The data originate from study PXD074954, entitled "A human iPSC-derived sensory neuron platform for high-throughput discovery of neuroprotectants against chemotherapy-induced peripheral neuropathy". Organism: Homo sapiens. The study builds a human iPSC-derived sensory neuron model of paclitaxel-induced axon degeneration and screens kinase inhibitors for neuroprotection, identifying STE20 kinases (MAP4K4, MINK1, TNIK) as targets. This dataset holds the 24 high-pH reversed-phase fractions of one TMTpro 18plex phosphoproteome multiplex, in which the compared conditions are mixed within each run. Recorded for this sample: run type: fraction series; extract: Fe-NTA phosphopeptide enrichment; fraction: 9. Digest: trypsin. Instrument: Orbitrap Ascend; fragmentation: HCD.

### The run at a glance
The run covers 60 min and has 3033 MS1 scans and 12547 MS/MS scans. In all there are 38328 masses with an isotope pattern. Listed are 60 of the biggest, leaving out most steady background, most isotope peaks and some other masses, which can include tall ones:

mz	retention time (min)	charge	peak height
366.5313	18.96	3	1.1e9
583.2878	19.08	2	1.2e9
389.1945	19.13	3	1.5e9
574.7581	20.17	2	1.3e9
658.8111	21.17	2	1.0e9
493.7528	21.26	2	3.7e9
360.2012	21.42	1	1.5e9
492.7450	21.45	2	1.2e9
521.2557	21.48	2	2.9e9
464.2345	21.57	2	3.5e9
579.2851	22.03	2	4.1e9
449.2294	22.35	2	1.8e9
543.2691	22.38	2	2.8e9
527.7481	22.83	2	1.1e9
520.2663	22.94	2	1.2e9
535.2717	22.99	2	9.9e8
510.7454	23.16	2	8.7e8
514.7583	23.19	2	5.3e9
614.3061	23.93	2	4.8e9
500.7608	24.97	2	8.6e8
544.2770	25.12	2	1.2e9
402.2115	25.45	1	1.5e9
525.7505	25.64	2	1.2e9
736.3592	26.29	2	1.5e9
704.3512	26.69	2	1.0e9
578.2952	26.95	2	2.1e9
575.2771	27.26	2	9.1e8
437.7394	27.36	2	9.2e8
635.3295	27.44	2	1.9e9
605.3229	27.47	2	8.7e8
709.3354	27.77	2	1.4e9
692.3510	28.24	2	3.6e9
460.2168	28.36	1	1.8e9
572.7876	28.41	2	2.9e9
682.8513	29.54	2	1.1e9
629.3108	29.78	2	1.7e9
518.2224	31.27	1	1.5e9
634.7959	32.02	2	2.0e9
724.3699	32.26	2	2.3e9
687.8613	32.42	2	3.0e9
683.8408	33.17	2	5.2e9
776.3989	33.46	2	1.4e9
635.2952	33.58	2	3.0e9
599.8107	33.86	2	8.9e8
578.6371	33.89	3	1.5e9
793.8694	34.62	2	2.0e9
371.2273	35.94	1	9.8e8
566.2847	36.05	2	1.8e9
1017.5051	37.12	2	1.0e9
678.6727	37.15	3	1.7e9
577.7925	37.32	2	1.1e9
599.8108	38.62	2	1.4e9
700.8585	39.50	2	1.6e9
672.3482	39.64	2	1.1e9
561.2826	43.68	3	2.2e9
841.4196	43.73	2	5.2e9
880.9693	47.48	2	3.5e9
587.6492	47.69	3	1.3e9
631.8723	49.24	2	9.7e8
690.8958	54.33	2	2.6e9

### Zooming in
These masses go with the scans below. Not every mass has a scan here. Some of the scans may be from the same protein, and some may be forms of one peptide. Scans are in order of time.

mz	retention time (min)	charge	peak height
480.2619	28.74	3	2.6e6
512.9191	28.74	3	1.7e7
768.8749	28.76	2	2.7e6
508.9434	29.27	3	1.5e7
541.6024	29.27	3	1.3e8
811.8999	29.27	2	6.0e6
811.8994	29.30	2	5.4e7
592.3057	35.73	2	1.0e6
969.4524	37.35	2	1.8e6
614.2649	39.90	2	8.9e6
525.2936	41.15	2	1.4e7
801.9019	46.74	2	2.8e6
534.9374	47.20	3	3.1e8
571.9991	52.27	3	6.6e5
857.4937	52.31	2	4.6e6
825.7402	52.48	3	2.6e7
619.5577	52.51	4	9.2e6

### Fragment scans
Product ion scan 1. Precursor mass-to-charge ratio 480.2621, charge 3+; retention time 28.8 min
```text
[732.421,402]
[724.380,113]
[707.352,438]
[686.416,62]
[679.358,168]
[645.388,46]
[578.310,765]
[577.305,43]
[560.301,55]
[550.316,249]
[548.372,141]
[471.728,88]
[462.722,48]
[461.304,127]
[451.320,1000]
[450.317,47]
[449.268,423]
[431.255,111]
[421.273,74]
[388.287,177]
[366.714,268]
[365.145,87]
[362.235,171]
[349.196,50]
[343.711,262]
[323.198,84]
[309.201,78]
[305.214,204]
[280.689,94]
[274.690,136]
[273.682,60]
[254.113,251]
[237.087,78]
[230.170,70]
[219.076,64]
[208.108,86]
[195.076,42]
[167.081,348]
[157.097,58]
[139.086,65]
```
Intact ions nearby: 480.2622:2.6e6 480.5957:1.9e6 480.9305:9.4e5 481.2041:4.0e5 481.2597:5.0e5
Ion assignments:
* 139.09 = internal S[Dehydrated]P-CO
* 167.08 = internal S[Dehydrated]P
* 274.69 = y2^2
* 305.21 = cleaved tag
* 309.20 = y3^2
* 362.24 = b1
* 366.71 = y4^2
* 421.27 = a2
* 431.26 = b2-H2O
* 449.27 = b2
* 451.32 = y1
* 548.37 = y2
* 550.32 = a3
* 560.30 = b3-H2O
* 578.31 = b3
* 679.36 = a4
* 707.35 = b4
* 732.42 = y4
Likeliest peptide: [TMTpro]-GSEEDS[Dehydrated]PK[TMTpro] (confidence 90%)
From: 17S U2 SnRNP complex component HTATSF1 (HTATSF1, O43719)

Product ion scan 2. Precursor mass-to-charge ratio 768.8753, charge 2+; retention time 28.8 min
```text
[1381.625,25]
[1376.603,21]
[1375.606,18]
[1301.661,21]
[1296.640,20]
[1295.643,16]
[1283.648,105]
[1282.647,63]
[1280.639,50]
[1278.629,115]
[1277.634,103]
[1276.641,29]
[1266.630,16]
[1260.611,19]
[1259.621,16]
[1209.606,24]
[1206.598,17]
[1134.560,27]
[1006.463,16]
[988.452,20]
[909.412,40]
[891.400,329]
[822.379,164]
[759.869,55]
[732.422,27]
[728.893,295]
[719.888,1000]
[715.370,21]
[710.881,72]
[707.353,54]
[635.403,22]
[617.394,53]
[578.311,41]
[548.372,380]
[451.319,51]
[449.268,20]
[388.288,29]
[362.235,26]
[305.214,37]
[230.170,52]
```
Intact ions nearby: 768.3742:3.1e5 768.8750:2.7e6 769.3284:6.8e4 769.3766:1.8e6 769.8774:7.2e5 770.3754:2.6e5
Against scan 1, the neutral mass is about 97.97 Da heavier. The peaks in common include scan 1's b1, b2, b3, b4, y1 and y2.
Ion assignments:
* 305.21 = cleaved tag
* 362.24 = b1
* 449.27 = b2
* 451.32 = y1
* 548.37 = y2
* 578.31 = b3
* 617.39 = y3-H3PO4
* 707.35 = b4
* 715.37 = y3
* 719.89 = p-H3PO4^2
* 732.42 = y4-H3PO4
* 759.87 = p-H2O^2
* 822.38 = b5
* 891.40 = b6-H3PO4
* 988.45 = b7-H3PO4
Likeliest peptide: [TMTpro]-GSEEDS[Phospho]PK[TMTpro] (confidence 99%)
From: 17S U2 SnRNP complex component HTATSF1 (HTATSF1, O43719)

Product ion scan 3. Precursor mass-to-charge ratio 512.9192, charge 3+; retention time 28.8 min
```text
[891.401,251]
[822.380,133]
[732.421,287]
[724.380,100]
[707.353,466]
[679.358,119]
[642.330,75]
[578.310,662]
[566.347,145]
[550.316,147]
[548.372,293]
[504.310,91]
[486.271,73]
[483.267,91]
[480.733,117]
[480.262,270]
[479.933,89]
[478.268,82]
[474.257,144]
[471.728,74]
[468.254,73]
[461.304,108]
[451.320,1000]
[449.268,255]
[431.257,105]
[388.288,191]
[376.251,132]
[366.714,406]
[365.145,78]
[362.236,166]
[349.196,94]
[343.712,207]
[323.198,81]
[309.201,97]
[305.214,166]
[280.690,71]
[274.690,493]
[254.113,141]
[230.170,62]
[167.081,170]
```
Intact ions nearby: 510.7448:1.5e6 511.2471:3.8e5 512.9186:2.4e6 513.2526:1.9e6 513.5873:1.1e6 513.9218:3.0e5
Same neutral mass as scan 2, in a different charge state and at about the same time. Shared peaks include scan 2's b1, b2, b3, b4, b5, y1 and y2.
Ion assignments:
* 274.69 = y2^2
* 305.21 = cleaved tag
* 309.20 = y3-H3PO4^2
* 362.24 = b1
* 366.71 = y4-H3PO4^2
* 431.26 = b2-H2O
* 449.27 = b2
* 451.32 = y1
* 480.26 = p-H3PO4^3
* 548.37 = y2
* 550.32 = a3
* 578.31 = b3
* 679.36 = a4
* 707.35 = b4
* 732.42 = y4-H3PO4
* 822.38 = b5
* 891.40 = b6-H3PO4
Likeliest peptide: [TMTpro]-GSEEDS[Phospho]PK[TMTpro] (confidence 99%)
From: 17S U2 SnRNP complex component HTATSF1 (HTATSF1, O43719)

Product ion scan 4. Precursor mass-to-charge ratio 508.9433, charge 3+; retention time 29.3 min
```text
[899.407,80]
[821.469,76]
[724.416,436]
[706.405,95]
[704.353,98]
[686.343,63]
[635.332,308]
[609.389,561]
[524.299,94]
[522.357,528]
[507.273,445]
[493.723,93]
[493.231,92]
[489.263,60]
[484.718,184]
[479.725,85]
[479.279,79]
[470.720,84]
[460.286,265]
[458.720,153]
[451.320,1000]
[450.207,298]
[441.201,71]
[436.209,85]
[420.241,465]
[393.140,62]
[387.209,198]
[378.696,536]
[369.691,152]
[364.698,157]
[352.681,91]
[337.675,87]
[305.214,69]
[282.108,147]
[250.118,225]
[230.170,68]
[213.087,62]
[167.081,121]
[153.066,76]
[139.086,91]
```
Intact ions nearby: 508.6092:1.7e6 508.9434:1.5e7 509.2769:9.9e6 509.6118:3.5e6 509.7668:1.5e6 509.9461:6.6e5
Ion assignments:
* 139.09 = internal S[Dehydrated]P-CO
* 167.08 = internal S[Dehydrated]P
* 213.09 = internal PD
* 282.11 = internal S[Dehydrated]PD
* 305.21 = cleaved tag
* 420.24 = b1
* 451.32 = y1
* 479.28 = a2
* 489.26 = b2-H2O
* 507.27 = b2
* 522.36 = y2
* 609.39 = y3
* 635.33 = b3
* 686.34 = b4-H2O
* 704.35 = b4
* 706.41 = y4-H2O
* 724.42 = y4
* 821.47 = y5
* 899.41 = b6-NH3
Likeliest peptide: [TMTpro]-DSQS[Dehydrated]PDSAK[TMTpro] (confidence 90%)
From: Isoform 5 of Sorbin and SH3 domain-containing protein 2 (SORBS2, O94875-5) (or a close relative)

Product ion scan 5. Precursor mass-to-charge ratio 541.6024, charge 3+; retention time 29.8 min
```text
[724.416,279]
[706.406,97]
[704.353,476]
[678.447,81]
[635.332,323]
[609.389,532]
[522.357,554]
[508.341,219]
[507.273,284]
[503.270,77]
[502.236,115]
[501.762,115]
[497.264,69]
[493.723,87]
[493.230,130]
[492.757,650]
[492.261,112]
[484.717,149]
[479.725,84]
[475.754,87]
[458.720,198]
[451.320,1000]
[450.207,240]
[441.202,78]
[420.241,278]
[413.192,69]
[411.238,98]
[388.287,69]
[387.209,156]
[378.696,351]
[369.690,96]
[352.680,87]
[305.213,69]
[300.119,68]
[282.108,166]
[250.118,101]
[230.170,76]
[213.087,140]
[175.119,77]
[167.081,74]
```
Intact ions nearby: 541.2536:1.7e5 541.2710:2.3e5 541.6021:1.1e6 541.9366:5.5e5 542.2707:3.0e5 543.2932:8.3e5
Relative to scan 4, this peptide measures about 97.98 Da heavier. The peaks in common include scan 4's b1, b2, b3, y1, y2, y3 and y4.
Ion assignments:
* 213.09 = internal PD
* 282.11 = internal PDS-H2O
* 300.12 = internal PDS
* 305.21 = cleaved tag
* 411.24 = y5^2
* 420.24 = b1
* 451.32 = y1
* 507.27 = b2
* 522.36 = y2
* 609.39 = y3
* 635.33 = b3
* 704.35 = b4-H3PO4
* 706.41 = y4-H2O
* 724.42 = y4
Likeliest peptide: [TMTpro]-DSQS[Phospho]PDSAK[TMTpro] (confidence 99%)
From: Isoform 5 of Sorbin and SH3 domain-containing protein 2 (SORBS2, O94875-5) (or a close relative)

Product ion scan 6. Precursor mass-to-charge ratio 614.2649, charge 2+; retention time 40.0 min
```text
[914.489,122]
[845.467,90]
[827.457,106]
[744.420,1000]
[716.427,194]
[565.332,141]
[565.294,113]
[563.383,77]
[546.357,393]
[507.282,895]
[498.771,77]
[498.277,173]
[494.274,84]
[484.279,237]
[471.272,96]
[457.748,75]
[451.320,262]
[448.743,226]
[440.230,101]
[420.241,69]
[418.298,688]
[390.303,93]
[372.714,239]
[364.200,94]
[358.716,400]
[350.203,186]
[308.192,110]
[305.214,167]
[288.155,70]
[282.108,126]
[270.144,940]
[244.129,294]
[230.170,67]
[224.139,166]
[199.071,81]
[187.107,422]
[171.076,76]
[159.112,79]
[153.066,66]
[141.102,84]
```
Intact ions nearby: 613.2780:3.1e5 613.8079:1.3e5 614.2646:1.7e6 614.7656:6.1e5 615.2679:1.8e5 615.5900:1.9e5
Ion assignments:
* 187.11 = y2-H3PO4
* 288.16 = y3-H3PO4
* 305.21 = cleaved tag
* 390.30 = a1
* 418.30 = b1
* 546.36 = b2
* 744.42 = b4-H3PO4
* 845.47 = b5-H3PO4
Likeliest peptide: [TMTpro]-LQS[Phospho]ETS[Phospho]V (confidence 98%)
From: Vang-like protein 2 (VANGL2, Q9ULK5) (or a close relative)

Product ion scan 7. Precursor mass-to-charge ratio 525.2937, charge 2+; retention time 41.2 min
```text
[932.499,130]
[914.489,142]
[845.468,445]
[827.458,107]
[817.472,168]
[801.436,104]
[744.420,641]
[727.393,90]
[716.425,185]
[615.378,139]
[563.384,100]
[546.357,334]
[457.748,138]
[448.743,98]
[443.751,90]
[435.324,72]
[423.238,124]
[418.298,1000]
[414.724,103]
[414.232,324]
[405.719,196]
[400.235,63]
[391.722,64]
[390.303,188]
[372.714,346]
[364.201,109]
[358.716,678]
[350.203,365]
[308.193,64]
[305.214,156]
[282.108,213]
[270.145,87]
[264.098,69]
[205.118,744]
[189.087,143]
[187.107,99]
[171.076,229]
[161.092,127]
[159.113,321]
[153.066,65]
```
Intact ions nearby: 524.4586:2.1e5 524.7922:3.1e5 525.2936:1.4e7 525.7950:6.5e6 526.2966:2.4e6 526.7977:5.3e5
Ion assignments:
* 161.09 = internal TS-CO
* 171.08 = internal TS-H2O
* 187.11 = y2-H2O
* 189.09 = internal TS
* 205.12 = y2
* 305.21 = cleaved tag
* 390.30 = a1
* 418.30 = b1
* 546.36 = b2
* 615.38 = b3
* 716.43 = a4
* 727.39 = b4-NH3
* 744.42 = b4
* 817.47 = a5
* 827.46 = b5-H2O
* 845.47 = b5
* 914.49 = b6-H2O
* 932.50 = b6
Likeliest peptide: [TMTpro]-LQS[Dehydrated]ETSV (confidence 90%)
From: Vang-like protein 2 (VANGL2, Q9ULK5) (or a close relative)

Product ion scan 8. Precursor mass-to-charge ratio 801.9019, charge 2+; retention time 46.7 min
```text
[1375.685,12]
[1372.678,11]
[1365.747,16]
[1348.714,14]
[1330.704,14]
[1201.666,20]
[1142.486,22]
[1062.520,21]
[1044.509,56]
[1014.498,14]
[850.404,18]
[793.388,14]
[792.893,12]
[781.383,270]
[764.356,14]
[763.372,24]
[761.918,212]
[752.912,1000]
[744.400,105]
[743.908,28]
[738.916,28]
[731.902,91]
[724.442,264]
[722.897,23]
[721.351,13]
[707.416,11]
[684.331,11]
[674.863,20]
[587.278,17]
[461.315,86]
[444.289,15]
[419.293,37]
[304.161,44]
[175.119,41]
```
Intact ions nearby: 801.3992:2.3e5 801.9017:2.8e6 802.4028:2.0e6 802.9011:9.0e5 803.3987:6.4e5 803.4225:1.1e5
Ion assignments:
* 175.12 = y1
* 304.16 = y2
* 461.32 = b1
* 587.28 = y5
* 684.33 = y6
* 724.44 = b4-H3PO4
* 752.91 = p-H3PO4^2
* 763.37 = y7-H2O
* 764.36 = y7-NH3
* 781.38 = y7
* 792.89 = p-H2O^2
* 793.39 = p-NH3^2
* 850.40 = y8-H3PO4
* 1044.51 = y10-H3PO4
* 1142.49 = y10
* 1201.67 = b9-H3PO4
* 1330.70 = b10-H3PO4
Likeliest peptide: [TMTpro]-RPPS[Phospho]PPGPEER (confidence 99%)
From: Capping protein-inhibiting regulator of actin dynamics (CRACD, Q6ZU35)

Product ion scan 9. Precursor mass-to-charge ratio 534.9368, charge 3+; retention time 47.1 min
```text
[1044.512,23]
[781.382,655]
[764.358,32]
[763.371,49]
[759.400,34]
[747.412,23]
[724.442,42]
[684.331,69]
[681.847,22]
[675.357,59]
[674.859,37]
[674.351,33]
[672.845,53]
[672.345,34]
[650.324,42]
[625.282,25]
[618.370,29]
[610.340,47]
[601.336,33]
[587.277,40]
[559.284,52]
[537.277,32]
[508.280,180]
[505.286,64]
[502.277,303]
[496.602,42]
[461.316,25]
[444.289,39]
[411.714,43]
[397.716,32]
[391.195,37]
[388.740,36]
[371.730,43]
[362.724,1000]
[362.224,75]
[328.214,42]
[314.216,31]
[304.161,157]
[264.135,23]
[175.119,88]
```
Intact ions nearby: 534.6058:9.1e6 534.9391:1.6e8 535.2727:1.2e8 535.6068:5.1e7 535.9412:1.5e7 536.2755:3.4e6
The same neutral mass as scan 8, in a different charge state and at about the same time. The peaks in common include that scan's b1, y1, y2, y5, y6 and y7.
Ion assignments:
* 175.12 = y1
* 304.16 = y2
* 328.21 = b3^2
* 362.72 = b4-H3PO4^2
* 391.20 = y7^2
* 411.71 = b4^2
* 461.32 = b1
* 502.28 = p-H3PO4^3
* 537.28 = b7^2
* 587.28 = y5
* 601.34 = b9-H3PO4^2
* 650.32 = b9^2
* 684.33 = y6
* 724.44 = b4-H3PO4
* 763.37 = y7-H2O
* 764.36 = y7-NH3
* 781.38 = y7
* 1044.51 = y10-H3PO4
Likeliest peptide: [TMTpro]-RPPS[Phospho]PPGPEER (confidence 99%)
From: Capping protein-inhibiting regulator of actin dynamics (CRACD, Q6ZU35)

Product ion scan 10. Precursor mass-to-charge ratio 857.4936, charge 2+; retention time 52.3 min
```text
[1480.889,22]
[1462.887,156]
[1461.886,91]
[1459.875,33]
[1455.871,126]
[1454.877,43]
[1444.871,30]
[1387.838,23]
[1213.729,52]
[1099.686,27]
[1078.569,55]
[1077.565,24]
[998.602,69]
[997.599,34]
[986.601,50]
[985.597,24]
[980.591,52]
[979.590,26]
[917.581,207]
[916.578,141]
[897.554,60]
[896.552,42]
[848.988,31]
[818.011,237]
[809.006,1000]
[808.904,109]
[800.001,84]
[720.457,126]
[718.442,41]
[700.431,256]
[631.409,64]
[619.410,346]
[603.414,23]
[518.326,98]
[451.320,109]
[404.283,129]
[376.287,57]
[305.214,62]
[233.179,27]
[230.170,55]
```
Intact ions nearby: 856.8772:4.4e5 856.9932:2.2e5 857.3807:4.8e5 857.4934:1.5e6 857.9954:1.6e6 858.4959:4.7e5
Ion assignments:
* 305.21 = cleaved tag
* 376.29 = a1
* 404.28 = b1
* 451.32 = y1
* 518.33 = b2
* 603.41 = a3
* 619.41 = y3
* 631.41 = b3
* 700.43 = b4-H3PO4
* 720.46 = y4
* 896.55 = b6-H3PO4
* 916.58 = y6
* 985.60 = y7-H3PO4
* 997.60 = b7-H3PO4
* 1077.57 = b7-H2O
Likeliest peptide: [TMTpro]-VNLS[Phospho]PVTPAK[TMTpro] (confidence 99%)
From: Capping protein-inhibiting regulator of actin dynamics (CRACD, Q6ZU35)

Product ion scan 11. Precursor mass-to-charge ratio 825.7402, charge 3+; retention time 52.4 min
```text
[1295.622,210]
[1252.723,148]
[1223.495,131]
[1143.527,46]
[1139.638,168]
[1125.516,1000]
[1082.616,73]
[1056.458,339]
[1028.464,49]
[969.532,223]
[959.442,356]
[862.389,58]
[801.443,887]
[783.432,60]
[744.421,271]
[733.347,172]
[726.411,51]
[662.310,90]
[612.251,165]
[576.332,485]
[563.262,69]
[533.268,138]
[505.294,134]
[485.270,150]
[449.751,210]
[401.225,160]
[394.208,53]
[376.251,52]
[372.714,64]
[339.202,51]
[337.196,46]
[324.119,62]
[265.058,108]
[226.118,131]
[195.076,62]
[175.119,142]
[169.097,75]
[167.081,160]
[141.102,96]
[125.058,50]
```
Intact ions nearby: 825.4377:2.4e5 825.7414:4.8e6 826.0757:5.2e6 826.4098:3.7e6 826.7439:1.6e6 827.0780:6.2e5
Ion assignments:
* 141.10 = internal AP-CO
* 169.10 = internal AP
* 175.12 = y1
* 226.12 = internal PAG
* 265.06 = internal PS[Phospho]
* 339.20 = internal GPAL
* 376.25 = b1
* 394.21 = internal PAGPA
* 505.29 = b2
* 533.27 = y5
* 563.26 = y11-H3PO4^2
* 576.33 = b3
* 612.25 = y11^2
* 662.31 = y6
* 726.41 = b5-H2O
* 733.35 = y7
* 744.42 = b5
* 783.43 = b6-H2O
* 801.44 = b6
* 862.39 = y8
* 959.44 = y9
* 969.53 = b8
* 1028.46 = y10-H3PO4
* 1082.62 = b9
* 1125.52 = y11-H3PO4
* 1139.64 = b10
* 1223.50 = y11
* 1252.72 = b11
* 1295.62 = y13-H3PO4
Likeliest peptide: [TMTpro]-AEAPAGPALGLPS[Phospho]PEAESGVDR (confidence 99%)
From: Nuclear cap-binding protein subunit 3 (NCBP3, Q53F19)

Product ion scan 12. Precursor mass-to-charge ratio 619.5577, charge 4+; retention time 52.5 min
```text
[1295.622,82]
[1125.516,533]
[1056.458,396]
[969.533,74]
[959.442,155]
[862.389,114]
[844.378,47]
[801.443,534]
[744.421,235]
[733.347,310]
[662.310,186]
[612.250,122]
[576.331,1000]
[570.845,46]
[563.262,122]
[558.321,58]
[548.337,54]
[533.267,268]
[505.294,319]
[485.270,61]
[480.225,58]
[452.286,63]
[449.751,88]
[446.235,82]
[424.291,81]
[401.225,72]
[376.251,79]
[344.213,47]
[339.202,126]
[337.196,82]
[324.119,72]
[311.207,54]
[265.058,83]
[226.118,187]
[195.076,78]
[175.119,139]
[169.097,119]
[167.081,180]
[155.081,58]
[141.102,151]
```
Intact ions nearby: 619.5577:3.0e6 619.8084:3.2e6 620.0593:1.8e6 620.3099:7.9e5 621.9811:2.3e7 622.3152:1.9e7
Same neutral mass as scan 11, in a different charge state and at about the same time. Recurring here: that scan's b8, y1, y5, y6, y7, y8, y9 and y11^2.
Ion assignments:
* 141.10 = internal AP-CO
* 155.08 = internal GP
* 169.10 = internal AP
* 175.12 = y1
* 226.12 = internal PAG
* 265.06 = internal PS[Phospho]
* 339.20 = internal GPAL
* 376.25 = b1
* 446.24 = y4
* 452.29 = internal PALGL
* 480.23 = y9^2
* 505.29 = b2
* 533.27 = y5
* 548.34 = a3
* 558.32 = b3-H2O
* 563.26 = y11-H3PO4^2
* 576.33 = b3
* 612.25 = y11^2
* 662.31 = y6
* 733.35 = y7
* 744.42 = b5
* 801.44 = b6
* 844.38 = y8-H2O
* 862.39 = y8
* 959.44 = y9
* 969.53 = b8
* 1125.52 = y11-H3PO4
* 1295.62 = y13-H3PO4
Likeliest peptide: [TMTpro]-AEAPAGPALGLPS[Phospho]PEAESGVDR (confidence 99%)
From: Nuclear cap-binding protein subunit 3 (NCBP3, Q53F19)

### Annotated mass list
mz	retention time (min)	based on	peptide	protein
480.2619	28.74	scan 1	[TMTpro]-GSEEDS[Dehydrated]PK[TMTpro]	HTATSF1
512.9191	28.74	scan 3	[TMTpro]-GSEEDS[Phospho]PK[TMTpro]	HTATSF1
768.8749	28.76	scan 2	[TMTpro]-GSEEDS[Phospho]PK[TMTpro]	HTATSF1
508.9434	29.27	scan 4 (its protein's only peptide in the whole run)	[TMTpro]-DSQS[Dehydrated]PDSAK[TMTpro]	SORBS2 (or a close relative) (rests on one peptide)
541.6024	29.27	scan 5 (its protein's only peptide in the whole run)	[TMTpro]-DSQS[Phospho]PDSAK[TMTpro]	SORBS2 (or a close relative) (rests on one peptide)
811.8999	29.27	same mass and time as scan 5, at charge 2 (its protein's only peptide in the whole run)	[TMTpro]-DSQS[Phospho]PDSAK[TMTpro]	SORBS2 (or a close relative) (rests on one peptide)
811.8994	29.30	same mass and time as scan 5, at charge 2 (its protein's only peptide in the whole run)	[TMTpro]-DSQS[Phospho]PDSAK[TMTpro]	SORBS2 (or a close relative) (rests on one peptide)
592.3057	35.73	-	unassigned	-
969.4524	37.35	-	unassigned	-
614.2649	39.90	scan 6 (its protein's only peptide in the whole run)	[TMTpro]-LQS[Phospho]ETS[Phospho]V	VANGL2 (or a close relative) (rests on one peptide)
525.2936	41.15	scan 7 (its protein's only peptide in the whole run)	[TMTpro]-LQS[Dehydrated]ETSV	VANGL2 (or a close relative) (rests on one peptide)
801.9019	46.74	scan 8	[TMTpro]-RPPS[Phospho]PPGPEER	CRACD
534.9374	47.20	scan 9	[TMTpro]-RPPS[Phospho]PPGPEER	CRACD
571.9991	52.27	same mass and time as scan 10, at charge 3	[TMTpro]-VNLS[Phospho]PVTPAK[TMTpro]	CRACD
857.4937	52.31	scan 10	[TMTpro]-VNLS[Phospho]PVTPAK[TMTpro]	CRACD
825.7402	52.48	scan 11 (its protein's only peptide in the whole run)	[TMTpro]-AEAPAGPALGLPS[Phospho]PEAESGVDR	NCBP3 (rests on one peptide)
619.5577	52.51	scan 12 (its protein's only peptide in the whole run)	[TMTpro]-AEAPAGPALGLPS[Phospho]PEAESGVDR	NCBP3 (rests on one peptide)

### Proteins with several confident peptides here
- Scans 8, 9 and 10: 2 peptides of Capping protein-inhibiting regulator of actin dynamics (CRACD, Q6ZU35). These scans cover residues 553-562 and 1014-1024 of its 1233 residues.